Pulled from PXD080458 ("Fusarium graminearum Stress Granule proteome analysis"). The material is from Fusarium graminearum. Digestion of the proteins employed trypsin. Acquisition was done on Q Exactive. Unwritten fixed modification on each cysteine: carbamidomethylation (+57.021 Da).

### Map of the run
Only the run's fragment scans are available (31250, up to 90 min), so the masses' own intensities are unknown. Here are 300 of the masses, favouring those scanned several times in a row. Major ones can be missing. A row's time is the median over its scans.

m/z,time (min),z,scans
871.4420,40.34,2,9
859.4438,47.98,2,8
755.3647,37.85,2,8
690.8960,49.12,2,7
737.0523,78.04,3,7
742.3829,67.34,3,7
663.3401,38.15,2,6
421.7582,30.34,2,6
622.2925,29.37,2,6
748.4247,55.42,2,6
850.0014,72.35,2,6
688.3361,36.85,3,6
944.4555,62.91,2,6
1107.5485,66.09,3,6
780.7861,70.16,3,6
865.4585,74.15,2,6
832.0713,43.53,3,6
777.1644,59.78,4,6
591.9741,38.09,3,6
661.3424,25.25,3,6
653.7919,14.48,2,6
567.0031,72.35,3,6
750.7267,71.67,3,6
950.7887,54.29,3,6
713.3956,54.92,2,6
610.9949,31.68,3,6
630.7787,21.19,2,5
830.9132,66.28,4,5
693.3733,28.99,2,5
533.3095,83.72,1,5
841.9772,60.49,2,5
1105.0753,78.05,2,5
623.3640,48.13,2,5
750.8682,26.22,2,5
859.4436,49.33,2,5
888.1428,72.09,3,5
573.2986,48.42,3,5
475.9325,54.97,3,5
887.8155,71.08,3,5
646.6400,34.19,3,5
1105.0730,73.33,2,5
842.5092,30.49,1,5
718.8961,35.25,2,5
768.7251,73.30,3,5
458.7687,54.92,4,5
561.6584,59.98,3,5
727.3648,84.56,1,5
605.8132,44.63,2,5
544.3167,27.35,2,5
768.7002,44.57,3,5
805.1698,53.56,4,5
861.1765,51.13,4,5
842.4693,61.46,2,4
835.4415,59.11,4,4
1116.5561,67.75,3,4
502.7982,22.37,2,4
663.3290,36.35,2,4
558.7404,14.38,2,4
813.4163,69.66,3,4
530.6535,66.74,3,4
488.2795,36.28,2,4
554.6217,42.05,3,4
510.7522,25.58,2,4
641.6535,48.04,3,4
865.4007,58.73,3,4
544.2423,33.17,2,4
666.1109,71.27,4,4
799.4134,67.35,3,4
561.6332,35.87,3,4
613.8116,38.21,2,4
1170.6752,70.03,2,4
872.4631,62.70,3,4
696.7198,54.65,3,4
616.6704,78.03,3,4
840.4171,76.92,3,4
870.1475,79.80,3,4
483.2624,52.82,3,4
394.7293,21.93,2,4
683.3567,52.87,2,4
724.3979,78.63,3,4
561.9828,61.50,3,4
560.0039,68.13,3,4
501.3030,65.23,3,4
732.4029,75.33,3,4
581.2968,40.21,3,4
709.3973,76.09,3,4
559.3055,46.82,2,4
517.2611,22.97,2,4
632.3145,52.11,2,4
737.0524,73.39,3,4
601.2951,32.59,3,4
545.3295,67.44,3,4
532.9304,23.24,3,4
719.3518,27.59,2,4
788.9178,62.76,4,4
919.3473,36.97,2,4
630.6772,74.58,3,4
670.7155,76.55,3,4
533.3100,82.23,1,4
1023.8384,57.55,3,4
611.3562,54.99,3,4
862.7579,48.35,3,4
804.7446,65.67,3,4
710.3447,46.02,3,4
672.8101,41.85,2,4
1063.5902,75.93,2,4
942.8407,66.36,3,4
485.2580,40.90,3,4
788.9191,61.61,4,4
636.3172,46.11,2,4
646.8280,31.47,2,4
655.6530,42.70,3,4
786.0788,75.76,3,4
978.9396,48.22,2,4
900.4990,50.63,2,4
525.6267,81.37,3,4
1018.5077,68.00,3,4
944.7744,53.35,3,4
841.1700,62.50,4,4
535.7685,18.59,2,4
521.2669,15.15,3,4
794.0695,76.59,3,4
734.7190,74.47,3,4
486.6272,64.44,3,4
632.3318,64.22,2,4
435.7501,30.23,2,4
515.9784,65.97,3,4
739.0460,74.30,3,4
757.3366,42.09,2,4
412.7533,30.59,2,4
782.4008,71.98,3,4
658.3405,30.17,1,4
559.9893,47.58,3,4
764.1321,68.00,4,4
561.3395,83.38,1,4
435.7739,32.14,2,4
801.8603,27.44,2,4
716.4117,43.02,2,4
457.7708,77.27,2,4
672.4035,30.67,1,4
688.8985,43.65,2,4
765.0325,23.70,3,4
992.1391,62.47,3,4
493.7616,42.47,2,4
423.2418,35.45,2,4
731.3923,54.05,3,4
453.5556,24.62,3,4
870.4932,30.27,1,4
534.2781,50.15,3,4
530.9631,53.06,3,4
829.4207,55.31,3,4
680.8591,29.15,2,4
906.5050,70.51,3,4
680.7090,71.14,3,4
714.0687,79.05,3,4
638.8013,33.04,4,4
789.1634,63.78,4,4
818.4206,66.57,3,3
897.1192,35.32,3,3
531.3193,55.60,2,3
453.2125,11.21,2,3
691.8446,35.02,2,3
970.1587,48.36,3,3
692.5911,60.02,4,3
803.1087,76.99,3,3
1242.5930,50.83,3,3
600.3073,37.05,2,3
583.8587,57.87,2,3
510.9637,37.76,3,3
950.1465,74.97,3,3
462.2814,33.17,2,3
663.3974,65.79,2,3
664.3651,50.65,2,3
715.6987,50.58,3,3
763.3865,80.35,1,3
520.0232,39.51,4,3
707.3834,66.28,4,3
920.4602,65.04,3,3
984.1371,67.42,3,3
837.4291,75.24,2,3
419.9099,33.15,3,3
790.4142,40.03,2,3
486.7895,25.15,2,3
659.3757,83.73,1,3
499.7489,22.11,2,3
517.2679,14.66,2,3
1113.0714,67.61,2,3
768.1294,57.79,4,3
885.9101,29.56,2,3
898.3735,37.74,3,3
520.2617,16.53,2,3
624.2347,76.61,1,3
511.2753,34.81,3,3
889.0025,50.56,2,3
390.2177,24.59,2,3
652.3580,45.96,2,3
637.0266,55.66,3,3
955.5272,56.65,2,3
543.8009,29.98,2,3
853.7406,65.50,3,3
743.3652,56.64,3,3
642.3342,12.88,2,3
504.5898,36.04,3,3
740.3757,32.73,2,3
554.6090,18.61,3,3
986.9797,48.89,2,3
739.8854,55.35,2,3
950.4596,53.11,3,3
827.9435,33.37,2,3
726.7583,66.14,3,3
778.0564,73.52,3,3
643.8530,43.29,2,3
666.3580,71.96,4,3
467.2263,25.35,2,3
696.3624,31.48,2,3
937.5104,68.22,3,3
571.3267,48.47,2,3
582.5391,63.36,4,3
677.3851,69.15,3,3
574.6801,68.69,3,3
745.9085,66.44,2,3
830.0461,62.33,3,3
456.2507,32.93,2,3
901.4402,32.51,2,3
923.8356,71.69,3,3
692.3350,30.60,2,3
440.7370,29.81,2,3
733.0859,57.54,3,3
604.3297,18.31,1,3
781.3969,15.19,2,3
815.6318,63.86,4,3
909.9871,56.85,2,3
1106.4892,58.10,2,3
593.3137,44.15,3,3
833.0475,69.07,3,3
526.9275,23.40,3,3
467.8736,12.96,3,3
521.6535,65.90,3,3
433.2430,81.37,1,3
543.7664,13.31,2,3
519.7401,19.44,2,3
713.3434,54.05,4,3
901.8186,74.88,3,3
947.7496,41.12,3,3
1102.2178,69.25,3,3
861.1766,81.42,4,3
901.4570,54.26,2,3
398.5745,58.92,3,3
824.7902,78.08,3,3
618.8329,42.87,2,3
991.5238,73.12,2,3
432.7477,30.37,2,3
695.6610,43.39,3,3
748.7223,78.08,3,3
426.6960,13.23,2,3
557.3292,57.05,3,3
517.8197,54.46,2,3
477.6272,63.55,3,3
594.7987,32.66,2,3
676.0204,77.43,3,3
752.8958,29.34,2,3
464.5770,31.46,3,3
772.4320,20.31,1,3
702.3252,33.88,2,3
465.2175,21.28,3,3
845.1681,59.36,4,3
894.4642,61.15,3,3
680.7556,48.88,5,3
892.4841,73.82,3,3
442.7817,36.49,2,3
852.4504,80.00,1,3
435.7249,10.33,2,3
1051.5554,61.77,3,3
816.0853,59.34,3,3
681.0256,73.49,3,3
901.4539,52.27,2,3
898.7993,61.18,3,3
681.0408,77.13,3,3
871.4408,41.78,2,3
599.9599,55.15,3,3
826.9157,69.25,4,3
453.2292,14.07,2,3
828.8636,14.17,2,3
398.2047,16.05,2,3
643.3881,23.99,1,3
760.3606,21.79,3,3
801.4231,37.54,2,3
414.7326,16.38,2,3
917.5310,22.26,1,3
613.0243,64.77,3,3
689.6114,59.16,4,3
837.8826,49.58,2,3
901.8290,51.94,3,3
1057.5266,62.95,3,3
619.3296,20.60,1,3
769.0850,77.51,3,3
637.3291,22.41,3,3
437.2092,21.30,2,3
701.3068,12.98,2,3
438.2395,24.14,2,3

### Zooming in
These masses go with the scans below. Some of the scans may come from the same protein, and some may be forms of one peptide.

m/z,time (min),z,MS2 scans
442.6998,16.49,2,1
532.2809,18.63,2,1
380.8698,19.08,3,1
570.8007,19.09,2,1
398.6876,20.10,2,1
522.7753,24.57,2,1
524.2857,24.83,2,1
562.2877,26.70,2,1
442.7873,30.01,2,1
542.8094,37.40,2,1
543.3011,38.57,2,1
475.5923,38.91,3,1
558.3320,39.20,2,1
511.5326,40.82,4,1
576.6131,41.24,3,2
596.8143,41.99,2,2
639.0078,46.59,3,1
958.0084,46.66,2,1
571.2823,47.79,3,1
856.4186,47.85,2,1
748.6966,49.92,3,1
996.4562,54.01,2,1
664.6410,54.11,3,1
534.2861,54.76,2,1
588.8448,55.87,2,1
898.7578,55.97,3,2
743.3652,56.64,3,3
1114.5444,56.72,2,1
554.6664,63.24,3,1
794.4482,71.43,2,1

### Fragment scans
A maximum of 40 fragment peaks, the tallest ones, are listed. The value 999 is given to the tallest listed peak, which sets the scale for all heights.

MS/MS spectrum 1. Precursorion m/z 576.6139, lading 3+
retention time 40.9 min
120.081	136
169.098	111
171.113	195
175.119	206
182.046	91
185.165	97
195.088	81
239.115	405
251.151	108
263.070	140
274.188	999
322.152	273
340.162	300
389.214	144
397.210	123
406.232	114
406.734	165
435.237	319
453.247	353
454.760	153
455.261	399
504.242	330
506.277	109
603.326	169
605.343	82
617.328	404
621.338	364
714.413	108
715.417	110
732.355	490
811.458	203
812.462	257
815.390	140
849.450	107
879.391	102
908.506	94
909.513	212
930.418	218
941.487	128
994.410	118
Explained peaks: y1 = 175.119 | y2 = 274.188 | y3 = 389.214 | y4 = 504.242 | y5 = 617.328 | y6 = 732.355 | y7 = 879.391 | y8 = 994.410 | b2 = 239.115 | b3 = 340.162 | b4 = 453.247 | b6 = 621.338 | b8 = 849.450 | y7-CH4SO = 815.390 | y8-CH4SO = 930.418 | b3-H2O = 322.152 | b4-H2O = 435.237 | b6-H2O = 603.326 | PA internal = 169.098 | DM(ox) internal = 263.070 | PALD internal = 397.210
Peptide matches:
1. THTIPALDM(ox)DLDDVR, very strong
Source protein: 1-acylglycerone phosphate reductase (FUG_LOCUS580733, A0A4U9EJQ2, Gibberella zeae)

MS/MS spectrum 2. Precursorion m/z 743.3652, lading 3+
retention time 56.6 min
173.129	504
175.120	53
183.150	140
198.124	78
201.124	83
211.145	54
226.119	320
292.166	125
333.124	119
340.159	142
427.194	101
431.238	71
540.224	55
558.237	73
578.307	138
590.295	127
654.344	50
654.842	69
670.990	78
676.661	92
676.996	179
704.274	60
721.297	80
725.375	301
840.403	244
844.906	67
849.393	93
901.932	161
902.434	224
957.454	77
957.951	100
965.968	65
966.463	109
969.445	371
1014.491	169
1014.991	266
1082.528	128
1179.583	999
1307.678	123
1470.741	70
Explained peaks: y1 = 175.120 | y3 = 431.238 | y4 = 578.307 | y5 = 725.375 | y6 = 840.403 | y7 = 969.445 | y8 = 1082.528 | y9 = 1179.583 | y9²⁺ = 590.295 | y10 = 1307.678 | y10²⁺ = 654.344 | y11 = 1470.741 | y13²⁺ = 844.906 | y14²⁺ = 901.932 | y15²⁺ = 965.968 | y16²⁺ = 1014.491 | y16³⁺ = 676.661 | b2 = 201.124 | y15-NH3²⁺ = 957.454 | a2 = 173.129 | LP-CO internal = 183.150 | PQ-CO internal = 198.124 | LP internal = 211.145 | PQ internal = 226.119 | YK internal = 292.166 | NSM internal = 333.124 | PQNS internal = 427.194 | PQNSM internal = 558.237 | PQNSMY internal = 721.297 | y10²⁺+i = 654.842 | y16³⁺+i = 676.996 | y14²⁺+i = 902.434 | y15-NH3²⁺+i = 957.951 | y15²⁺+i = 966.463 | y16²⁺+i = 1014.991
Peptide matches:
1. SLPQNSMYKPIEDFFQQR, very strong
Source protein: 1-acylglycerone phosphate reductase (FUG_LOCUS580733, A0A4U9EJQ2, Gibberella zeae)

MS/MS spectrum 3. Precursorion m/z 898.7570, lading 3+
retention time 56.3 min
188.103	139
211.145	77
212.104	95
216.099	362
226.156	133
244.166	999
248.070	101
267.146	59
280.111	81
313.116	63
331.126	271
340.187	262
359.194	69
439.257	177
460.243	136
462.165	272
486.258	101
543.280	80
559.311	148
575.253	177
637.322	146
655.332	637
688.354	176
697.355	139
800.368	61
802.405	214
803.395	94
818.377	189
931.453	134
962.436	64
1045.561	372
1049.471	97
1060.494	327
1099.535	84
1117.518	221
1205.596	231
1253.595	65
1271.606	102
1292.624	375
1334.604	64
Explained peaks: y2 = 244.166 | y3 = 359.194 | y4 = 460.243 | y5 = 559.311 | y6 = 688.354 | y9 = 1045.561 | y10 = 1205.596 | y11 = 1292.624 | b2 = 216.099 | b3 = 331.126 | b4 = 462.165 | b5 = 575.253 | b7 = 818.377 | b8 = 931.453 | b9 = 1060.494 | b10 = 1117.518 | b12 = 1271.606 | y2-H2O = 226.156 | b3-H2O = 313.116 | b7-H2O = 800.368 | b12-H2O = 1253.595 | a2 = 188.103 | PL internal = 211.145 | GPG internal = 212.104 | SC internal = 248.070 | PLE internal = 340.187 | PLEV internal = 439.257 | KDLE internal = 486.258 | PLEVTD internal = 655.332
Peptide matches:
1. NTDMIKDLEGPGMSCFPLEVTDPK, very strong
Source protein: 1-acylglycerone phosphate reductase (FUG_LOCUS580733, A0A4U9EJQ2, Gibberella zeae)

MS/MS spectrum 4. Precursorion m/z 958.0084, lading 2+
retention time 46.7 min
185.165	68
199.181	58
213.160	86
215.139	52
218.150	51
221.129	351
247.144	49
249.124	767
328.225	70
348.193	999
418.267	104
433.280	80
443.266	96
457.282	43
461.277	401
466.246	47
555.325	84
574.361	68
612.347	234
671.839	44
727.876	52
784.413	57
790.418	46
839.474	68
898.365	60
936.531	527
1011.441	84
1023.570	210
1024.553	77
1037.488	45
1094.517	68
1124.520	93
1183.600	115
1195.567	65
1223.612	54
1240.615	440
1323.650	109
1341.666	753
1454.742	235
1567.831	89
Explained peaks: y2 = 218.150 | y4 = 418.267 | y5 = 555.325 | y6 = 612.347 | y9 = 839.474 | y10 = 936.531 | y11 = 1023.570 | y12 = 1183.600 | y13 = 1240.615 | y14 = 1341.666 | y15 = 1454.742 | y15²⁺ = 727.876 | y16 = 1567.831 | y16²⁺ = 784.413 | b2 = 249.124 | b3 = 348.193 | b4 = 461.277 | b5 = 574.361 | y14-H2O = 1323.650 | b4-H2O = 443.266 | a2 = 221.129 | a4 = 433.280 | VL-CO internal = 185.165 | VL internal = 213.160 | IT internal = 215.139 | FV internal = 247.144 | LIT internal = 328.225
Peptide matches:
1. TFVLITGCSPGGIGHSLAK, very strong
Source protein: 1-acylglycerone phosphate reductase (FUG_LOCUS580733, A0A4U9EJQ2, Gibberella zeae)

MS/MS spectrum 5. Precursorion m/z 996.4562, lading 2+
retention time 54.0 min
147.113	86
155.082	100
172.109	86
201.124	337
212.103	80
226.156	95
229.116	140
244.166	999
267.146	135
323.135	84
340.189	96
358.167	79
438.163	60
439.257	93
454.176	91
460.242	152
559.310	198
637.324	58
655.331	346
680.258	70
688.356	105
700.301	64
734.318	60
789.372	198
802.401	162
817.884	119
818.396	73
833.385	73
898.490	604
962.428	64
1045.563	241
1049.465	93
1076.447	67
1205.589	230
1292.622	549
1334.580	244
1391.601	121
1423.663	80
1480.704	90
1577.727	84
Compared with scan 3, this peptide measures about 702.35 Da lighter. Recurring here: scan 3's y2, y4, y5, y6, y9, y10 and y11.
Explained peaks: y1 = 147.113 | y2 = 244.166 | y4 = 460.242 | y5 = 559.310 | y6 = 688.356 | y8 = 898.490 | y9 = 1045.563 | y10 = 1205.589 | y11 = 1292.622 | y12 = 1423.663 | y14 = 1577.727 | y14²⁺ = 789.372 | y15²⁺ = 817.884 | b2 = 229.116 | b3 = 358.167 | b7 = 700.301 | y2-H2O = 226.156 | a2 = 201.124 | GP internal = 155.082 | GPG internal = 212.103 | PLE internal = 340.189 | PLEV internal = 439.257 | PLEVTD internal = 655.331 | PGMSCF internal = 680.258
Peptide matches:
1. DLEGPGMSCFPLEVTDPK, very strong
Source protein: 1-acylglycerone phosphate reductase (FUG_LOCUS580733, A0A4U9EJQ2, Gibberella zeae)

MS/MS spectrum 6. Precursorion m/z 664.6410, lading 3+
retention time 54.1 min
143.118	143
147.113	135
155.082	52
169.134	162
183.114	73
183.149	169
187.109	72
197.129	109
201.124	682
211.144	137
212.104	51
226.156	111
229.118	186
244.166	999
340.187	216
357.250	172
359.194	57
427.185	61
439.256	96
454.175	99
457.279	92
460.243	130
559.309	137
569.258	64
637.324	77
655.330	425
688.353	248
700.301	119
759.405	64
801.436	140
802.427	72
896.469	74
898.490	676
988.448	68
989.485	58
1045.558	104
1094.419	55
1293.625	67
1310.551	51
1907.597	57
Same neutral mass as scan 5, in a different charge state and at about the same time. The peaks in common include scan 5's b7, y1, y2, y4, y5, y6, y8 and y9.
Explained peaks: y1 = 147.113 | y2 = 244.166 | y3 = 359.194 | y4 = 460.243 | y5 = 559.309 | y6 = 688.353 | y7 = 801.436 | y8 = 898.490 | y9 = 1045.558 | b2 = 229.118 | b6 = 569.258 | b7 = 700.301 | y2-H2O = 226.156 | a2 = 201.124 | GP internal = 155.082 | PL-CO internal = 183.149 | PL internal = 211.144 | GPG internal = 212.104 | PLE internal = 340.187 | PLEV internal = 439.256 | PLEVTD internal = 655.330
Peptide matches:
1. DLEGPGMSCFPLEVTDPK, very strong
Source protein: 1-acylglycerone phosphate reductase (FUG_LOCUS580733, A0A4U9EJQ2, Gibberella zeae)
Another precursor seems to contribute: AVPVFLLHDGGGTTFSYHCLEPLK, 4+, precursor 665.34. Ions: y3 = 357.250 | y6 = 759.405 | y7 = 896.469 | y10 = 1293.625

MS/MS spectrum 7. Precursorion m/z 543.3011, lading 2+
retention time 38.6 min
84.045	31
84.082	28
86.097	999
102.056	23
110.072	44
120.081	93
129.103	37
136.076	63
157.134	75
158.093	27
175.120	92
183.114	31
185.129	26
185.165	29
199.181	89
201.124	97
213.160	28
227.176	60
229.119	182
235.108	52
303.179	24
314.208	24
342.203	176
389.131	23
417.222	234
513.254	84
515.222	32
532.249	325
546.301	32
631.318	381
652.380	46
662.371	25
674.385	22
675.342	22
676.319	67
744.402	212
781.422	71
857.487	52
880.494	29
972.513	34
Explained peaks: y1 = 175.120 | y3 = 303.179 | y4 = 417.222 | y5 = 532.249 | y6 = 631.318 | y7 = 744.402 | y8 = 857.487 | y9 = 972.513 | b2 = 229.119 | b3 = 342.203 | y1-NH3 = 158.093 | y5-NH3 = 515.222 | a2 = 201.124 | a3 = 314.208 | LV-CO internal = 185.165 | IL-CO internal = 199.181 | LV internal = 213.160 | IL internal = 227.176 | imm. L/I = 86.097
Peptide matches:
1. LDILVN(deam)NAGR, very strong
Source protein: 1-acylglycerone phosphate reductase (FUG_LOCUS580733, A0A4U9EJQ2, Gibberella zeae)

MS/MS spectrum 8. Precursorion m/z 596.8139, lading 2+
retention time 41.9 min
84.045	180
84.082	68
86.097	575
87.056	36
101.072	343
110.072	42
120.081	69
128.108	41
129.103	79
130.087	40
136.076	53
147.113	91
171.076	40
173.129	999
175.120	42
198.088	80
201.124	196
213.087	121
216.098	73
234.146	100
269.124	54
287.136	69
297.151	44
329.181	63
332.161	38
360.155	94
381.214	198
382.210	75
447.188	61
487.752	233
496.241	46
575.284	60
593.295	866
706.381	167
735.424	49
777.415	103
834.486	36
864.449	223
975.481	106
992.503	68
Explained peaks: y1 = 147.113 | y2 = 234.146 | y3 = 381.214 | y4 = 496.241 | y5 = 593.295 | y5²⁺ = 297.151 | y6 = 706.381 | y7 = 777.415 | y8 = 864.449 | y9 = 992.503 | b2 = 201.124 | b3 = 329.181 | y1-H2O = 129.103 | y1-NH3 = 130.087 | y5-H2O = 575.284 | y9-NH3 = 975.481 | y9-H2O²⁺ = 487.752 | a2 = 173.129 | QS-H2O internal = 198.088 | PD internal = 213.087 | QS internal = 216.098 | QSA-H2O internal = 269.124 | QSA internal = 287.136 | PDF internal = 360.155 | PDFS internal = 447.188 | imm. Q-NH3 = 84.045 | imm. K-NH3 = 84.082 | imm. L/I = 86.097 | imm. Q = 101.072 | imm. F = 120.081
Peptide matches:
1. SIQSALPDFSK, very strong
Source protein: Ubiquitin-like protease family profile domain-containing protein (FUG_LOCUS89284, A0A4E9DTP9, Gibberella zeae)

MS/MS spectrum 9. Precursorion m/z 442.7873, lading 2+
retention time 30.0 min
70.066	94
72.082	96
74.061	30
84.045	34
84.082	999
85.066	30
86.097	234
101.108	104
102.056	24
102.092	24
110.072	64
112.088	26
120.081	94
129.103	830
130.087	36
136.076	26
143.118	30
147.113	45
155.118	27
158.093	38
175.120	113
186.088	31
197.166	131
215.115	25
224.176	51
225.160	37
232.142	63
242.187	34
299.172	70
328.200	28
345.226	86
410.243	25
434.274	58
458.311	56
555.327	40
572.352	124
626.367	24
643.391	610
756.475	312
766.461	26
Explained peaks: y1 = 175.120 | y2 = 232.142 | y3 = 345.226 | y4 = 458.311 | y5 = 572.352 | y6 = 643.391 | y7 = 756.475 | b2 = 242.187 | y1-NH3 = 158.093 | y2-NH3 = 215.115 | y3-NH3 = 328.200 | y5-NH3 = 555.327 | y6-NH3 = 626.367 | b2-H2O = 224.176 | b2-NH3 = 225.160 | b4-NH3 = 410.243 | a1 = 101.108 | p-NH3²⁺ = 434.274 | AN internal = 186.088 | LAN internal = 299.172 | imm. K-NH3 = 84.082 | imm. L/I = 86.097 | imm. R-NH3 = 112.088
Peptide matches:
1. KLANILGR, very strong
Source protein: Ubiquitin-like protease family profile domain-containing protein (FUG_LOCUS89284, A0A4E9DTP9, Gibberella zeae)

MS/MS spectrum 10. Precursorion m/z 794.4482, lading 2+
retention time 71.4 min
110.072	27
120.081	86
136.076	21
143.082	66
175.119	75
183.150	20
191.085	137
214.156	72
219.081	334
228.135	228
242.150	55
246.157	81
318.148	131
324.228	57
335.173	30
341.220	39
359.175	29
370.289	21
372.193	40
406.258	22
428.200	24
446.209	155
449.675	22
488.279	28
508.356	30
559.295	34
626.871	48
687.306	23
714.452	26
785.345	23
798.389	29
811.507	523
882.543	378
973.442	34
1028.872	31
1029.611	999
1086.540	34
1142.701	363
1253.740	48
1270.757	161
Explained peaks: y1 = 175.119 | y2 = 246.157 | y4 = 488.279 | y6 = 714.452 | y7 = 811.507 | y7²⁺ = 406.258 | y8 = 882.543 | y9 = 1029.611 | y10 = 1142.701 | y11 = 1270.757 | b2 = 219.081 | b3 = 318.148 | b4 = 446.209 | b5 = 559.295 | y11-NH3 = 1253.740 | y11-H2O²⁺ = 626.871 | b4-H2O = 428.200 | a2 = 191.085 | QI-CO internal = 214.156 | VQ internal = 228.135 | QI internal = 242.150 | PLL internal = 324.228 | VQI internal = 341.220 | MVQ internal = 359.175 | imm. F = 120.081
Peptide matches:
1. SMVQIFAPLLIEAR, very strong
Source protein: 1-acylglycerone phosphate reductase (FUG_LOCUS580733, A0A4U9EJQ2, Gibberella zeae)

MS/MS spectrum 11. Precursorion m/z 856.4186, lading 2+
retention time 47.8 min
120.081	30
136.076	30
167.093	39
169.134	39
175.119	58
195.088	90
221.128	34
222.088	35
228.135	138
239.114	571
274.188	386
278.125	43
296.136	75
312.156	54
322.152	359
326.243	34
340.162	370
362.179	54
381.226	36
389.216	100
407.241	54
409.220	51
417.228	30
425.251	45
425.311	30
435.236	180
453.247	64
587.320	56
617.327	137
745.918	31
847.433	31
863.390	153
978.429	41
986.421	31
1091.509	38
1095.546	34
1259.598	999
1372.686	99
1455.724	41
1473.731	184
Compared with scan 1, the neutral mass is about 16.00 Da lighter. The peaks in common include that scan's b2, b3, b4, y1, y2, y3 and y5. Shifted by that mass: scan 1's y7 to 863.390, y8 to 978.429.
Explained peaks: y1 = 175.119 | y2 = 274.188 | y3 = 389.216 | y5 = 617.327 | y7 = 863.390 | y8 = 978.429 | y9 = 1091.509 | y11 = 1259.598 | y12 = 1372.686 | y13 = 1473.731 | b2 = 239.114 | b3 = 340.162 | b4 = 453.247 | y13-H2O = 1455.724 | b3-H2O = 322.152 | b4-H2O = 435.236 | a4 = 425.251
Peptide matches:
1. THTIPALDMDLDDVR, very strong
Source protein: 1-acylglycerone phosphate reductase (FUG_LOCUS580733, A0A4U9EJQ2, Gibberella zeae)

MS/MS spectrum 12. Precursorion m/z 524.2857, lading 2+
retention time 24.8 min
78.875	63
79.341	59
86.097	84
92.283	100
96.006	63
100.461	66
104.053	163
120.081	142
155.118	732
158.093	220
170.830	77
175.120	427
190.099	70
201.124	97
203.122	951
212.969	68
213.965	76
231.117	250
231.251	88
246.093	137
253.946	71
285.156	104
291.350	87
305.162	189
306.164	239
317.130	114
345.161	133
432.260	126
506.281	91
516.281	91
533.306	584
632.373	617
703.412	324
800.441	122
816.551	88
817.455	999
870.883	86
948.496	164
Explained peaks: y1 = 175.120 | y4 = 432.260 | y5 = 533.306 | y6 = 632.373 | y7 = 703.412 | y8 = 817.455 | y9 = 948.496 | b2 = 231.117 | b3 = 345.161 | y1-NH3 = 158.093 | y5-NH3 = 516.281 | a2 = 203.122 | VT internal = 201.124 | MN internal = 246.093 | NAV internal = 285.156 | MNA internal = 317.130 | imm. M = 104.053
Peptide matches:
1. VMNAVTGTVR, very strong
Source protein: 1-acylglycerone phosphate reductase (FUG_LOCUS580733, A0A4U9EJQ2, Gibberella zeae)

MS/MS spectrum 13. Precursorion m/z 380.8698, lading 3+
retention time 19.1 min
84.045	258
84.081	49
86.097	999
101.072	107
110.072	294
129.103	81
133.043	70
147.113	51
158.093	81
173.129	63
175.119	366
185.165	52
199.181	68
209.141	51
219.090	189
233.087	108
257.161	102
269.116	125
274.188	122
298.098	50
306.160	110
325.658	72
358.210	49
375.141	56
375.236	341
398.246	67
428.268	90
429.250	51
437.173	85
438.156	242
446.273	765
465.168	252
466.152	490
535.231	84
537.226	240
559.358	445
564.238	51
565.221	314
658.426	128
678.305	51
Explained peaks: y1 = 175.119 | y2 = 274.188 | y3 = 375.236 | y4 = 446.273 | y5 = 559.358 | y6 = 658.426 | y7²⁺ = 398.246 | y2-NH3 = 257.161 | y3-NH3 = 358.210 | y4-NH3 = 429.250 | b4-H2O = 465.168 | b4-NH3 = 466.152 | b4-H2O²⁺ = 233.087 | b5-H2O = 564.238 | b5-NH3 = 565.221 | b6-NH3 = 678.305 | a1 = 101.072 | a2 = 158.093 | CH internal = 298.098 | imm. Q-NH3 = 84.045 | imm. L/I = 86.097 | imm. H = 110.072 | imm. C(cam) = 133.043
Peptide matches:
1. QGCHVIATVR, very strong
Source protein: 1-acylglycerone phosphate reductase (FUG_LOCUS580733, A0A4U9EJQ2, Gibberella zeae)

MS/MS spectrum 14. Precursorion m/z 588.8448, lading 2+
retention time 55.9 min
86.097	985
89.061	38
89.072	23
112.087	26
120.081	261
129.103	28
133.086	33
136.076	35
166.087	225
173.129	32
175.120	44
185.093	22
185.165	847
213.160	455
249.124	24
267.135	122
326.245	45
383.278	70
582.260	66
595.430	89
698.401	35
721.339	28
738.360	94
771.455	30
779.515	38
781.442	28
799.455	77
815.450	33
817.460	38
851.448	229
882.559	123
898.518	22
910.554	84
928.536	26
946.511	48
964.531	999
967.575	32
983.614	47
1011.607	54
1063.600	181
Explained peaks: y1 = 166.087 | y2 = 267.135 | y5 = 582.260 | y6 = 738.360 | y7 = 851.448 | y8 = 964.531 | y9 = 1063.600 | b2 = 213.160 | b3 = 326.245 | b5 = 595.430 | b7 = 779.515 | b8 = 910.554 | b9 = 1011.607 | y2-H2O = 249.124 | y6-NH3 = 721.339 | a2 = 185.165 | a8 = 882.559 | a9 = 983.614 | PS internal = 185.093 | LLR internal = 383.278 | imm. L/I = 86.097 | imm. R-NH3 = 112.087 | imm. F = 120.081
Peptide matches:
1. IVLLRPSMTF, very strong
Source protein: Ubiquitin-like protease family profile domain-containing protein (FUG_LOCUS89284, A0A4E9DTP9, Gibberella zeae)

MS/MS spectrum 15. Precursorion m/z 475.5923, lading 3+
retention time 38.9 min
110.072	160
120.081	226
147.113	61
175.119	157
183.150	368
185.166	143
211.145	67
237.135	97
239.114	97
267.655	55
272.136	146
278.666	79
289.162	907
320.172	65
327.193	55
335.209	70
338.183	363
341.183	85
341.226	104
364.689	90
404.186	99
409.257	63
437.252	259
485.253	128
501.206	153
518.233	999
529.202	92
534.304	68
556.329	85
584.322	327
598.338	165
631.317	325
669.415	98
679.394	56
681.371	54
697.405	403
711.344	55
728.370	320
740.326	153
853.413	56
Explained peaks: y1 = 175.119 | y2 = 289.162 | y3 = 404.186 | y4 = 518.233 | y5 = 631.317 | y6 = 728.370 | y6²⁺ = 364.689 | b3 = 338.183 | b4 = 437.252 | b5 = 584.322 | b6 = 697.405 | y2-NH3 = 272.136 | y4-NH3 = 501.206 | y6-NH3 = 711.344 | b3-H2O = 320.172 | b6-H2O = 679.394 | a4 = 409.257 | a5 = 556.329 | LP-CO internal = 183.150 | LP internal = 211.145 | HV internal = 237.135 | TH internal = 239.114 | THVF internal = 485.253 | imm. H = 110.072 | imm. F = 120.081
Peptide matches:
1. VTHVFLPINDNR, very strong
Source protein: Ubiquitin-like protease family profile domain-containing protein (FUG_LOCUS89284, A0A4E9DTP9, Gibberella zeae)

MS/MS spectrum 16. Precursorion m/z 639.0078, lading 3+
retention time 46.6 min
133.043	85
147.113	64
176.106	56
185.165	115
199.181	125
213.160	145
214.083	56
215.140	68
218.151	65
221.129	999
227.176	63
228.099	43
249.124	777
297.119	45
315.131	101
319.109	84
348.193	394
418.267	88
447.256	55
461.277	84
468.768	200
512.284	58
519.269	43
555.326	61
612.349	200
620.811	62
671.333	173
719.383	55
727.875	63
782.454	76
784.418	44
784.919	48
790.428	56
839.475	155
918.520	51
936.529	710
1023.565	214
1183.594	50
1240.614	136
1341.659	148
Same neutral mass as scan 4, in a different charge state and at about the same time. Recurring here: that scan's y9, y10, y11, y12, y13, y14, y15²⁺ and y16²⁺.
Explained peaks: y1 = 147.113 | y2 = 218.151 | y4 = 418.267 | y5 = 555.326 | y6 = 612.349 | y8 = 782.454 | y9 = 839.475 | y10 = 936.529 | y10²⁺ = 468.768 | y11 = 1023.565 | y11²⁺ = 512.284 | y12 = 1183.594 | y13 = 1240.614 | y13²⁺ = 620.811 | y14 = 1341.659 | y14²⁺ = 671.333 | y15²⁺ = 727.875 | y16²⁺ = 784.418 | b2 = 249.124 | b3 = 348.193 | b4 = 461.277 | y10-H2O = 918.520 | a2 = 221.129 | VL-CO internal = 185.165 | LI-CO internal = 199.181 | VL internal = 213.160 | IT internal = 215.140 | LI internal = 227.176 | TGC internal = 319.109 | PGGIGH internal = 519.269 | imm. C(cam) = 133.043 | y16²⁺+i = 784.919
Peptide matches:
1. TFVLITGCSPGGIGHSLAK, very strong
Source protein: 1-acylglycerone phosphate reductase (FUG_LOCUS580733, A0A4U9EJQ2, Gibberella zeae)

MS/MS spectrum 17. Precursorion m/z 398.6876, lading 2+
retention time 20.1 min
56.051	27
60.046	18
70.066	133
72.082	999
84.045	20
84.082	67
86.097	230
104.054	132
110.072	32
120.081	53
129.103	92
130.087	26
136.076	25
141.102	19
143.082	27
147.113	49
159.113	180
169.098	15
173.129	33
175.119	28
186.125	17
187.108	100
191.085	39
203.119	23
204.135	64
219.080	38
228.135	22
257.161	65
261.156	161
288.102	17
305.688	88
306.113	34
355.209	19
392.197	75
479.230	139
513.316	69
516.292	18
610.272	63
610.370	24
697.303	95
Explained peaks: y1 = 147.113 | y2 = 204.135 | y3 = 261.156 | y4 = 392.197 | y5 = 479.230 | y6 = 610.272 | y7 = 697.303 | b2 = 187.108 | y1-H2O = 129.103 | y1-NH3 = 130.087 | y2-H2O = 186.125 | b2-H2O = 169.098 | a2 = 159.113 | SM-CO internal = 191.085 | SM internal = 219.080 | SMS-H2O internal = 288.102 | SMS internal = 306.113 | imm. S = 60.046 | imm. V = 72.082 | imm. K-NH3 = 84.082 | imm. M = 104.054
Peptide matches:
1. VSMSMGGK, very strong
Source protein: Ubiquitin-like protease family profile domain-containing protein (FUG_LOCUS89284, A0A4E9DTP9, Gibberella zeae)

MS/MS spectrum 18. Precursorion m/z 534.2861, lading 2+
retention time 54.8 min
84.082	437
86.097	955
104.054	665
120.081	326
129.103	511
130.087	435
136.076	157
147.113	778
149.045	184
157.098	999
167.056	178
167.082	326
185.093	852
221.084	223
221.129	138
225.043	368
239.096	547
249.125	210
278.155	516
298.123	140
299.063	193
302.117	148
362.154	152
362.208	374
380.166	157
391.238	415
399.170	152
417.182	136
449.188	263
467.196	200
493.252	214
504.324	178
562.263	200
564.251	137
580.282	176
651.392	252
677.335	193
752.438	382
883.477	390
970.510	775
Explained peaks: y1 = 147.113 | y2 = 278.155 | y3 = 391.238 | y4 = 504.324 | y5 = 651.392 | y6 = 752.438 | y7 = 883.477 | y8 = 970.510 | b2 = 185.093 | b4 = 417.182 | b5 = 564.251 | b6 = 677.335 | y1-H2O = 129.103 | y1-NH3 = 130.087 | b2-H2O = 167.082 | b3-H2O = 298.123 | b4-H2O = 399.170 | a2 = 157.098 | TF-CO internal = 221.129 | TF internal = 249.125 | MTF-H2O internal = 362.154 | TFL internal = 362.208 | MTF internal = 380.166 | SMTF internal = 467.196 | MTFL internal = 493.252 | imm. K-NH3 = 84.082 | imm. L/I = 86.097 | imm. M = 104.054 | imm. F = 120.081
Peptide matches:
1. PSMTFLLMK, very strong
Source protein: Ubiquitin-like protease family profile domain-containing protein (FUG_LOCUS89284, A0A4E9DTP9, Gibberella zeae)

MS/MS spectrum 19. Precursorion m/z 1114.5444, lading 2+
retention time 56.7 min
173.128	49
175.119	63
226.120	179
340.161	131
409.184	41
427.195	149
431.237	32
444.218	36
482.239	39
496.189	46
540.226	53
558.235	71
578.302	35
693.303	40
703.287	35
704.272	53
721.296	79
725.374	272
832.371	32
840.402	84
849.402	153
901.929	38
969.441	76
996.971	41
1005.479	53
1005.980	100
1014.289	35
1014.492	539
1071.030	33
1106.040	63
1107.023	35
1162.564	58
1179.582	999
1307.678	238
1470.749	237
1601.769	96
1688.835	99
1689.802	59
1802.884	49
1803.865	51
The same neutral mass as scan 2, in a different charge state and at about the same time. Recurring here: scan 2's y5, y6, y7, y9, y10, y11, y14²⁺ and y16²⁺.
Explained peaks: y1 = 175.119 | y3 = 431.237 | y4 = 578.302 | y5 = 725.374 | y6 = 840.402 | y7 = 969.441 | y9 = 1179.582 | y10 = 1307.678 | y11 = 1470.749 | y12 = 1601.769 | y13 = 1688.835 | y14 = 1802.884 | y14²⁺ = 901.929 | y16²⁺ = 1014.492 | y17²⁺ = 1071.030 | y9-NH3 = 1162.564 | y16-H2O²⁺ = 1005.479 | y16-NH3²⁺ = 1005.980 | a2 = 173.128 | p-NH3²⁺ = 1106.040 | PQ internal = 226.120 | PQN internal = 340.161 | PQNS internal = 427.195 | NSMY internal = 496.189 | PQNSM internal = 558.235 | PQNSMY internal = 721.296
Peptide matches:
1. SLPQNSMYKPIEDFFQQR, very strong
Source protein: 1-acylglycerone phosphate reductase (FUG_LOCUS580733, A0A4U9EJQ2, Gibberella zeae)

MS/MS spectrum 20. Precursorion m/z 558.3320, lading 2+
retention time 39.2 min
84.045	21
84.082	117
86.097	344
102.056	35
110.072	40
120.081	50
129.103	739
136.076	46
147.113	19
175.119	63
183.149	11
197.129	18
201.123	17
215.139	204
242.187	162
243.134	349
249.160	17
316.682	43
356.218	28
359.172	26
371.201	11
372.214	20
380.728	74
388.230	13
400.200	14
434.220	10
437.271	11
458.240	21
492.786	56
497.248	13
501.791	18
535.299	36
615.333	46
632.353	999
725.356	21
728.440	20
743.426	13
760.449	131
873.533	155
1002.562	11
Explained peaks: y1 = 175.119 | y3 = 388.230 | y4 = 535.299 | y5 = 632.353 | y5²⁺ = 316.682 | y6 = 760.449 | y6²⁺ = 380.728 | y7 = 873.533 | y7²⁺ = 437.271 | y8²⁺ = 501.791 | b2 = 243.134 | b3 = 356.218 | b6 = 728.440 | y3-NH3 = 371.201 | y6-NH3 = 743.426 | y6-NH3²⁺ = 372.214 | y8-H2O²⁺ = 492.786 | a2 = 215.139 | LK internal = 242.187 | PFN internal = 359.172 | PFNV internal = 458.240 | imm. E-H2O = 84.045 | imm. K-NH3 = 84.082 | imm. L/I = 86.097 | imm. E = 102.056 | imm. F = 120.081
Peptide matches:
1. LELKPFNVR, very strong
Source protein: 1-acylglycerone phosphate reductase (FUG_LOCUS580733, A0A4U9EJQ2, Gibberella zeae)

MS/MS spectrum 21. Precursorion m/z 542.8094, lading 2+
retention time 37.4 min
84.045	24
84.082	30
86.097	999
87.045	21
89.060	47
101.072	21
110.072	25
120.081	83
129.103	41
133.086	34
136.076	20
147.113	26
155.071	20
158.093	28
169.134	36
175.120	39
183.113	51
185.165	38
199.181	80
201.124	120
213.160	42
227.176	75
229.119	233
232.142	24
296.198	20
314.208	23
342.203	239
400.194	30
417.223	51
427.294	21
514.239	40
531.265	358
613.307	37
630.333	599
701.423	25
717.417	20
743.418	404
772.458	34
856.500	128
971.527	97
Relative to scan 7, this peptide measures about 0.98 Da lighter. Shared peaks include that scan's b2, b3, y1 and y4. Moved by the same mass: that scan's y5 to 531.265, y6 to 630.333, y7 to 743.418, y8 to 856.500, y9 to 971.527.
Explained peaks: y1 = 175.120 | y2 = 232.142 | y4 = 417.223 | y5 = 531.265 | y6 = 630.333 | y7 = 743.418 | y8 = 856.500 | y9 = 971.527 | b2 = 229.119 | b3 = 342.203 | y1-NH3 = 158.093 | y4-NH3 = 400.194 | y5-NH3 = 514.239 | y6-NH3 = 613.307 | a2 = 201.124 | a3 = 314.208 | LV-CO internal = 185.165 | IL-CO internal = 199.181 | LV internal = 213.160 | IL internal = 227.176 | imm. L/I = 86.097
Peptide matches:
1. LDILVNNAGR, very strong
Source protein: 1-acylglycerone phosphate reductase (FUG_LOCUS580733, A0A4U9EJQ2, Gibberella zeae)

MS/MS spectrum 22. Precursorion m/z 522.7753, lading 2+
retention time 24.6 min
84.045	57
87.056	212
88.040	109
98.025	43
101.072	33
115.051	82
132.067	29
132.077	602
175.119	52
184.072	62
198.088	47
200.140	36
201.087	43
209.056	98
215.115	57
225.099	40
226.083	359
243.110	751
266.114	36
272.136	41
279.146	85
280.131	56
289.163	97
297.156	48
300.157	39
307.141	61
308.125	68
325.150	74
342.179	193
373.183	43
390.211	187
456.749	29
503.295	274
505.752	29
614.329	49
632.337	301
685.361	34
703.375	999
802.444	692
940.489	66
Explained peaks: y1 = 175.119 | y3 = 289.163 | y4 = 390.211 | y5 = 503.295 | y6 = 632.337 | y7 = 703.375 | y8 = 802.444 | b2 = 243.110 | b3 = 342.179 | y3-NH3 = 272.136 | y4-NH3 = 373.183 | y6-H2O = 614.329 | y7-H2O = 685.361 | y9-H2O²⁺ = 456.749 | b2-H2O = 225.099 | b2-NH3 = 226.083 | b3-NH3 = 325.150 | a1 = 87.056 | a2 = 215.115 | GG internal = 115.051 | AE internal = 201.087 | VAE internal = 300.157 | imm. E-H2O = 84.045 | imm. Q = 101.072
Peptide matches:
1. NQVAELTGGR, very strong
Source protein: 1-acylglycerone phosphate reductase (FUG_LOCUS580733, A0A4U9EJQ2, Gibberella zeae)

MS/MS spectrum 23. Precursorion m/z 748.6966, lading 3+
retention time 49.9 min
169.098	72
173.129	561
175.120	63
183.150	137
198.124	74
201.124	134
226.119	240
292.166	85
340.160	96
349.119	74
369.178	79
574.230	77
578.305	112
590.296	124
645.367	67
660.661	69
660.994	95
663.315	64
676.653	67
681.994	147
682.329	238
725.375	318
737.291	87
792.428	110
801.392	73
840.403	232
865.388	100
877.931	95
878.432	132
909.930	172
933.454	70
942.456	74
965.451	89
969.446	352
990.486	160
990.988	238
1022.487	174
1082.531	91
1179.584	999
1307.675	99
Against scan 19, this peptide measures about 15.99 Da heavier. The peaks in common include scan 19's y1, y4, y5, y6, y7, y9 and y10. Shifted by that mass, divided by the ion's charge: that scan's y14²⁺ to 909.930, y16²⁺ to 1022.487.
Explained peaks: y1 = 175.120 | y4 = 578.305 | y5 = 725.375 | y6 = 840.403 | y7 = 969.446 | y8 = 1082.531 | y9 = 1179.584 | y9²⁺ = 590.296 | y10 = 1307.675 | y14²⁺ = 909.930 | y16²⁺ = 1022.487 | y16³⁺ = 681.994 | b2 = 201.124 | y14-CH4SO²⁺ = 877.931 | y15-NH3²⁺ = 965.451 | y16-CH4SO²⁺ = 990.486 | a2 = 173.129 | PQ-CO internal = 198.124 | PQ internal = 226.119 | YK internal = 292.166 | PQN internal = 340.160 | NSM(ox) internal = 349.119 | PQNSM(ox) internal = 574.230 | PQNSM(ox)Y internal = 737.291 | y16³⁺+i = 682.329 | y14-CH4SO²⁺+i = 878.432 | y16-CH4SO²⁺+i = 990.988
Peptide matches:
1. SLPQNSM(ox)YKPIEDFFQQR, very strong
Source protein: 1-acylglycerone phosphate reductase (FUG_LOCUS580733, A0A4U9EJQ2, Gibberella zeae)

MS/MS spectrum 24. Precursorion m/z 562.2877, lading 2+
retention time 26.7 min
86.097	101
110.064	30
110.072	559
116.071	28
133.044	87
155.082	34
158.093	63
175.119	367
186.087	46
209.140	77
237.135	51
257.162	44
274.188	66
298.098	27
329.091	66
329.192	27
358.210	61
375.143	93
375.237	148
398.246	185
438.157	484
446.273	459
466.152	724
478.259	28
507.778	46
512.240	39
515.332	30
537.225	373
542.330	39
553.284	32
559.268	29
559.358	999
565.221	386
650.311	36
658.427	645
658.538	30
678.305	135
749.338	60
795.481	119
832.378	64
Against scan 13, this peptide measures about 17.03 Da lighter. Recurring here: scan 13's y1, y2, y3, y4, y5, y6 and y7²⁺.
Explained peaks: y1 = 175.119 | y2 = 274.188 | y3 = 375.237 | y4 = 446.273 | y5 = 559.358 | y6 = 658.427 | y7 = 795.481 | y7²⁺ = 398.246 | y8²⁺ = 478.259 | b3 = 329.091 | b4 = 466.152 | b5 = 565.221 | b6 = 678.305 | b7 = 749.338 | y1-NH3 = 158.093 | y2-NH3 = 257.162 | y3-NH3 = 358.210 | y5-NH3 = 542.330 | b8-H2O = 832.378 | a4 = 438.157 | a5 = 537.225 | a6 = 650.311 | p-H2O²⁺ = 553.284 | HV-CO internal = 209.140 | HV internal = 237.135 | CH internal = 298.098 | imm. L/I = 86.097 | imm. H = 110.072 | imm. C(cam) = 133.044
Peptide matches:
1. (pyro)-QGCHVIATVR, very strong
Source protein: 1-acylglycerone phosphate reductase (FUG_LOCUS580733, A0A4U9EJQ2, Gibberella zeae)

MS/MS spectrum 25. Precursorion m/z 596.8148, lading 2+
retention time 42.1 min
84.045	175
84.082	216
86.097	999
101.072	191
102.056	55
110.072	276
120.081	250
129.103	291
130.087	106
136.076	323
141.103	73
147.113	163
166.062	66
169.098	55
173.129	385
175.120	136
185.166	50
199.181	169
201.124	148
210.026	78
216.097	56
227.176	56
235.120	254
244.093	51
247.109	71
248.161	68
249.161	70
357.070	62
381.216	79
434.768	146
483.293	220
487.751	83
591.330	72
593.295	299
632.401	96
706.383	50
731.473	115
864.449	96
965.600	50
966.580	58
The same precursor as scan 8 and at about the same time. Recurring here: that scan's b2, y1, y3, y5, y6 and y8.
Explained peaks: y1 = 147.113 | y3 = 381.216 | y5 = 593.295 | y6 = 706.383 | y8 = 864.449 | b2 = 201.124 | y1-H2O = 129.103 | y1-NH3 = 130.087 | y9-H2O²⁺ = 487.751 | a2 = 173.129 | QS internal = 216.097 | imm. Q-NH3 = 84.045 | imm. K-NH3 = 84.082 | imm. L/I = 86.097 | imm. Q = 101.072 | imm. F = 120.081
Peptide matches:
1. SIQSALPDFSK, very strong
Source protein: Ubiquitin-like protease family profile domain-containing protein (FUG_LOCUS89284, A0A4E9DTP9, Gibberella zeae)

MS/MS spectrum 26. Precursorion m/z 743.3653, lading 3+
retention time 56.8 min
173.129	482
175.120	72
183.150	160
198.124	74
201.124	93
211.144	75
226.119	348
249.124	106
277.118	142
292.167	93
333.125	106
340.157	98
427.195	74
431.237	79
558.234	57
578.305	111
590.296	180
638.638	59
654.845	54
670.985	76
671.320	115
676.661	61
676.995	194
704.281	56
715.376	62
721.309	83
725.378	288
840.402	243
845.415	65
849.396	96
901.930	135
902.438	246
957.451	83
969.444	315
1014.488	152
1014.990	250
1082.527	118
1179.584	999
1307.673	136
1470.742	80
Same neutral mass as scan 19, at another charge and at about the same time. Shared peaks include that scan's y5, y6, y7, y9, y10, y11, y14²⁺ and y16²⁺.
Explained peaks: y1 = 175.120 | y3 = 431.237 | y4 = 578.305 | y5 = 725.378 | y6 = 840.402 | y7 = 969.444 | y8 = 1082.527 | y9 = 1179.584 | y9²⁺ = 590.296 | y10 = 1307.673 | y11 = 1470.742 | y14²⁺ = 901.930 | y16²⁺ = 1014.488 | y16³⁺ = 676.661 | b2 = 201.124 | y15-NH3²⁺ = 957.451 | a2 = 173.129 | LP-CO internal = 183.150 | PQ-CO internal = 198.124 | LP internal = 211.144 | PQ internal = 226.119 | YK internal = 292.167 | NSM internal = 333.125 | PQNS internal = 427.195 | PQNSM internal = 558.234 | y14²⁺+i = 902.438 | y16²⁺+i = 1014.990
Peptide matches:
1. SLPQNSMYKPIEDFFQQR, very strong
Source protein: 1-acylglycerone phosphate reductase (FUG_LOCUS580733, A0A4U9EJQ2, Gibberella zeae)

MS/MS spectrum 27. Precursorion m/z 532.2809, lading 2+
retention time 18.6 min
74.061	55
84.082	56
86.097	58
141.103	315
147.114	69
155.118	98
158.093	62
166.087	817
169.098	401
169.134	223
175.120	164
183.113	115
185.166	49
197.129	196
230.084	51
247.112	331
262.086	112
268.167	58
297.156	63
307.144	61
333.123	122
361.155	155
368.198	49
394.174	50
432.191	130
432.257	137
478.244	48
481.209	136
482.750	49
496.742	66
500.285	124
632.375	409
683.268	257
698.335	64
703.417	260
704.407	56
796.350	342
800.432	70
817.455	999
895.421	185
Relative to scan 12, this peptide measures about 15.99 Da heavier. Recurring here: scan 12's y1, y4, y6, y7 and y8. Shifted by that mass: scan 12's b2 to 247.112, b3 to 361.155.
Explained peaks: y1 = 175.120 | y4 = 432.257 | y6 = 632.375 | y7 = 703.417 | y8 = 817.455 | y9²⁺ = 482.750 | b2 = 247.112 | b3 = 361.155 | b4 = 432.191 | y1-NH3 = 158.093 | y8-NH3 = 800.432 | b2-CH4SO = 183.113 | b3-CH4SO = 297.156 | p-CH4SO²⁺ = 500.285 | M(ox)NA internal = 333.123 | imm. T = 74.061
Peptide matches:
1. VM(ox)NAVTGTVR, very strong
Source protein: 1-acylglycerone phosphate reductase (FUG_LOCUS580733, A0A4U9EJQ2, Gibberella zeae)

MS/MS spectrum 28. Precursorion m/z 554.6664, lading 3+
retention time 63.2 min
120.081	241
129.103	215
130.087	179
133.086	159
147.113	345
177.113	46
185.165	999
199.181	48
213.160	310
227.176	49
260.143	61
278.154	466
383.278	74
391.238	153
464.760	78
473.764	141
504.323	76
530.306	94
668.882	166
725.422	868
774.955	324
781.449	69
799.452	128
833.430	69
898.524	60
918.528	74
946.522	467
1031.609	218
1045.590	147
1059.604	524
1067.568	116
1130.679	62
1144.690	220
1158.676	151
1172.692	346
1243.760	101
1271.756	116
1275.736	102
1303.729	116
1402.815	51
Compared with scan 18, this peptide measures about 594.42 Da heavier. Recurring here: scan 18's y1, y2, y3 and y4. Shifted by that mass: scan 18's b5 to 1158.676 (b10 here), b6 to 1271.756 (b11 here).
Explained peaks: y1 = 147.113 | y2 = 278.154 | y3 = 391.238 | y4 = 504.323 | y9 = 1067.568 | y11²⁺ = 668.882 | y12²⁺ = 725.422 | y13²⁺ = 774.955 | b2 = 213.160 | b10 = 1158.676 | b11 = 1271.756 | y1-H2O = 129.103 | y1-NH3 = 130.087 | y2-H2O = 260.143 | a2 = 185.165 | a10 = 1130.679 | a11 = 1243.760 | LL-CO internal = 199.181 | LL internal = 227.176 | LLR internal = 383.278 | imm. F = 120.081
Peptide matches:
1. IVLLRPSMTFLLMK, very strong
Source protein: Ubiquitin-like protease family profile domain-containing protein (FUG_LOCUS89284, A0A4E9DTP9, Gibberella zeae)

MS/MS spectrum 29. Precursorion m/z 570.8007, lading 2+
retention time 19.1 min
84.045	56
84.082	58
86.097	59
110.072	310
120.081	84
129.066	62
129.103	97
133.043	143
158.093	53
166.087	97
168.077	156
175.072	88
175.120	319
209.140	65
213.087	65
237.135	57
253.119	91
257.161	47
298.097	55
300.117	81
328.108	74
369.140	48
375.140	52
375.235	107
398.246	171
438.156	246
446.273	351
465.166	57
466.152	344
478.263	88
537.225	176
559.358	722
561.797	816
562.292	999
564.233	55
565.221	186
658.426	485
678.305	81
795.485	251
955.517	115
Same neutral mass as scan 13, at another charge and at about the same time. Recurring here: that scan's y1, y3, y4, y5, y6 and y7²⁺.
Explained peaks: y1 = 175.120 | y3 = 375.235 | y4 = 446.273 | y5 = 559.358 | y6 = 658.426 | y7 = 795.485 | y7²⁺ = 398.246 | y8 = 955.517 | y8²⁺ = 478.263 | y2-NH3 = 257.161 | b2-H2O = 168.077 | b3-H2O = 328.108 | b4-H2O = 465.166 | b4-NH3 = 466.152 | b5-H2O = 564.233 | b5-NH3 = 565.221 | b6-NH3 = 678.305 | a2 = 158.093 | p-H2O²⁺ = 561.797 | p-NH3²⁺ = 562.292 | HV-CO internal = 209.140 | HV internal = 237.135 | CH internal = 298.097 | imm. Q-NH3 = 84.045 | imm. L/I = 86.097 | imm. H = 110.072 | imm. C(cam) = 133.043
Peptide matches:
1. QGCHVIATVR, very strong
Source protein: 1-acylglycerone phosphate reductase (FUG_LOCUS580733, A0A4U9EJQ2, Gibberella zeae)

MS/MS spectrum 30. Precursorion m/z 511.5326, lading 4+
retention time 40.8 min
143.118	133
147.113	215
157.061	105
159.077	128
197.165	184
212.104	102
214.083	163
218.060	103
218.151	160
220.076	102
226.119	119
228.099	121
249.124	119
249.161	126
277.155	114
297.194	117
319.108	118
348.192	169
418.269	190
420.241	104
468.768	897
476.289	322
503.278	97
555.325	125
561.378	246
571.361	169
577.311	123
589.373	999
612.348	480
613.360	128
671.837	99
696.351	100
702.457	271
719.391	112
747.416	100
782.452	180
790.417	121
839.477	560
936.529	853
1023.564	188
Relative to scan 4, the neutral mass is about 128.10 Da heavier. The peaks in common include scan 4's y2, y4, y5, y6, y9, y10 and y11. Moved by the same mass: that scan's b3 to 476.289 (b4 here), b4 to 589.373 (b5 here), b5 to 702.457 (b6 here).
Explained peaks: y1 = 147.113 | y2 = 218.151 | y4 = 418.269 | y5 = 555.325 | y6 = 612.348 | y8 = 782.452 | y9 = 839.477 | y9²⁺ = 420.241 | y10 = 936.529 | y10²⁺ = 468.768 | y11 = 1023.564 | b4 = 476.289 | b5 = 589.373 | b6 = 702.457 | y11-H2O²⁺ = 503.278 | b5-H2O = 571.361 | a5 = 561.378 | TG internal = 159.077 | PGG internal = 212.104 | GC internal = 218.060 | TF internal = 249.124 | TGC internal = 319.108 | TFV internal = 348.192
Peptide matches:
1. KTFVLITGCSPGGIGHSLAK, very strong
Source protein: 1-acylglycerone phosphate reductase (FUG_LOCUS580733, A0A4U9EJQ2, Gibberella zeae)

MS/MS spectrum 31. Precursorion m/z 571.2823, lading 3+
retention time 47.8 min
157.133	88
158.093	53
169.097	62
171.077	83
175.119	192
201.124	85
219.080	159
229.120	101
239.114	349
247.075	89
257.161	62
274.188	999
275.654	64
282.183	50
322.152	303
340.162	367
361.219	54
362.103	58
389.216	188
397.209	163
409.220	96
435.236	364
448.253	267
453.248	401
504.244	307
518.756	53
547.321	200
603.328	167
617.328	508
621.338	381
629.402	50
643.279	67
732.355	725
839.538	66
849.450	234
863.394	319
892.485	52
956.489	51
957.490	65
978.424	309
Same neutral mass as scan 11, at another charge and at about the same time. Shared peaks include that scan's b3, b4, y1, y2, y3, y5, y7 and y8.
Explained peaks: y1 = 175.119 | y2 = 274.188 | y3 = 389.216 | y4 = 504.244 | y5 = 617.328 | y6 = 732.355 | y7 = 863.394 | y8 = 978.424 | b2 = 239.114 | b3 = 340.162 | b4 = 453.248 | b5²⁺ = 275.654 | b6 = 621.338 | b8 = 849.450 | y1-NH3 = 158.093 | y2-NH3 = 257.161 | b3-H2O = 322.152 | b4-H2O = 435.236 | b6-H2O = 603.328 | PA internal = 169.097 | LD-CO internal = 201.124 | DM-CO internal = 219.080 | LD internal = 229.120 | DM internal = 247.075 | IPA internal = 282.183 | DMD internal = 362.103 | PALD internal = 397.209 | PALDMD internal = 643.279
Peptide matches:
1. THTIPALDMDLDDVR, very strong
Source protein: 1-acylglycerone phosphate reductase (FUG_LOCUS580733, A0A4U9EJQ2, Gibberella zeae)

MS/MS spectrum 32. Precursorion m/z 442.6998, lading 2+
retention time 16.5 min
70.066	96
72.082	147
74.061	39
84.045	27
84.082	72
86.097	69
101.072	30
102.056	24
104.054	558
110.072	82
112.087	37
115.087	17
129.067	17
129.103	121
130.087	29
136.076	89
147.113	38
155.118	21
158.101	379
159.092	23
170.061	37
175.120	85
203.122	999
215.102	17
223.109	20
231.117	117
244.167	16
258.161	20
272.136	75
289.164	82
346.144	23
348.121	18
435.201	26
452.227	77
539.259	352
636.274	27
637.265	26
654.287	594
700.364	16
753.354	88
Explained peaks: y1 = 175.120 | y3 = 289.164 | y4 = 452.227 | y5 = 539.259 | y6 = 654.287 | y7 = 753.354 | b2 = 231.117 | b3 = 346.144 | y3-NH3 = 272.136 | y4-NH3 = 435.201 | y6-H2O = 636.274 | y6-NH3 = 637.265 | a2 = 203.122 | VD internal = 215.102 | imm. V = 72.082 | imm. M = 104.054 | imm. R-NH3 = 112.087 | imm. Y = 136.076
Peptide matches:
1. MVDSYGGR, very strong
Source protein: Ubiquitin-like protease family profile domain-containing protein (FUG_LOCUS89284, A0A4E9DTP9, Gibberella zeae)

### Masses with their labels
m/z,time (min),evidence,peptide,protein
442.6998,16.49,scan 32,MVDSYGGR,Ubiquitin-like protease family profile domain-containing protein (A0A4E9DTP9)
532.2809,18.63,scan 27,VM(ox)NAVTGTVR,1-acylglycerone phosphate reductase (A0A4U9EJQ2)
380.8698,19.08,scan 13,QGCHVIATVR,1-acylglycerone phosphate reductase (A0A4U9EJQ2)
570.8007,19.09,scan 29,QGCHVIATVR,1-acylglycerone phosphate reductase (A0A4U9EJQ2)
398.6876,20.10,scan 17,VSMSMGGK,Ubiquitin-like protease family profile domain-containing protein (A0A4E9DTP9)
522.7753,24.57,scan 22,NQVAELTGGR,1-acylglycerone phosphate reductase (A0A4U9EJQ2)
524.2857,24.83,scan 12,VMNAVTGTVR,1-acylglycerone phosphate reductase (A0A4U9EJQ2)
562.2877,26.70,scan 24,(pyro)-QGCHVIATVR,1-acylglycerone phosphate reductase (A0A4U9EJQ2)
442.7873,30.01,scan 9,KLANILGR,Ubiquitin-like protease family profile domain-containing protein (A0A4E9DTP9)
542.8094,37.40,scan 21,LDILVNNAGR,1-acylglycerone phosphate reductase (A0A4U9EJQ2)
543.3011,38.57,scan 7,LDILVN(deam)NAGR,1-acylglycerone phosphate reductase (A0A4U9EJQ2)
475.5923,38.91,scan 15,VTHVFLPINDNR,Ubiquitin-like protease family profile domain-containing protein (A0A4E9DTP9)
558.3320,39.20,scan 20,LELKPFNVR,1-acylglycerone phosphate reductase (A0A4U9EJQ2)
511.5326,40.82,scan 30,KTFVLITGCSPGGIGHSLAK,1-acylglycerone phosphate reductase (A0A4U9EJQ2)
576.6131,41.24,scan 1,THTIPALDM(ox)DLDDVR,1-acylglycerone phosphate reductase (A0A4U9EJQ2)
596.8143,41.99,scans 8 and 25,SIQSALPDFSK,Ubiquitin-like protease family profile domain-containing protein (A0A4E9DTP9)
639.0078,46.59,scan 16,TFVLITGCSPGGIGHSLAK,1-acylglycerone phosphate reductase (A0A4U9EJQ2)
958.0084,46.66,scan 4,TFVLITGCSPGGIGHSLAK,1-acylglycerone phosphate reductase (A0A4U9EJQ2)
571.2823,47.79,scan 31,THTIPALDMDLDDVR,1-acylglycerone phosphate reductase (A0A4U9EJQ2)
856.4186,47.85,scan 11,THTIPALDMDLDDVR,1-acylglycerone phosphate reductase (A0A4U9EJQ2)
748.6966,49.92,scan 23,SLPQNSM(ox)YKPIEDFFQQR,1-acylglycerone phosphate reductase (A0A4U9EJQ2)
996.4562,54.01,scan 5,DLEGPGMSCFPLEVTDPK,1-acylglycerone phosphate reductase (A0A4U9EJQ2)
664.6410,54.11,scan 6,DLEGPGMSCFPLEVTDPK,1-acylglycerone phosphate reductase (A0A4U9EJQ2)
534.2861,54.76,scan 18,PSMTFLLMK,Ubiquitin-like protease family profile domain-containing protein (A0A4E9DTP9)
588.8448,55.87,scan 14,IVLLRPSMTF,Ubiquitin-like protease family profile domain-containing protein (A0A4E9DTP9)
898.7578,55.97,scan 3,NTDMIKDLEGPGMSCFPLEVTDPK,1-acylglycerone phosphate reductase (A0A4U9EJQ2)
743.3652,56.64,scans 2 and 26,SLPQNSMYKPIEDFFQQR,1-acylglycerone phosphate reductase (A0A4U9EJQ2)
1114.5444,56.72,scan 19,SLPQNSMYKPIEDFFQQR,1-acylglycerone phosphate reductase (A0A4U9EJQ2)
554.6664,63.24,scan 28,IVLLRPSMTFLLMK,Ubiquitin-like protease family profile domain-containing protein (A0A4E9DTP9)
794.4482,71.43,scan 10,SMVQIFAPLLIEAR,1-acylglycerone phosphate reductase (A0A4U9EJQ2)

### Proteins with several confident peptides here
- Scans 1, 2, 3, 4, 5, 6, 7, 10, 11, 12, 13, 16, 19, 20, 21, 22, 23, 24, 26, 27, 29, 30 and 31: 12 peptides of 1-acylglycerone phosphate reductase (FUG_LOCUS580733, A0A4U9EJQ2, Gibberella zeae). These scans cover residues 5-24, 29-62, 69-103, 115-128, 165-183 and 193-210 of its 296 residues.
- Scans 8, 9, 14, 15, 17, 18, 25, 28 and 32: 8 peptides of Ubiquitin-like protease family profile domain-containing protein (FUG_LOCUS89284, A0A4E9DTP9, Gibberella zeae). These scans cover residues 209-222, 228-250, 293-300 and 344-359 of its 530 residues.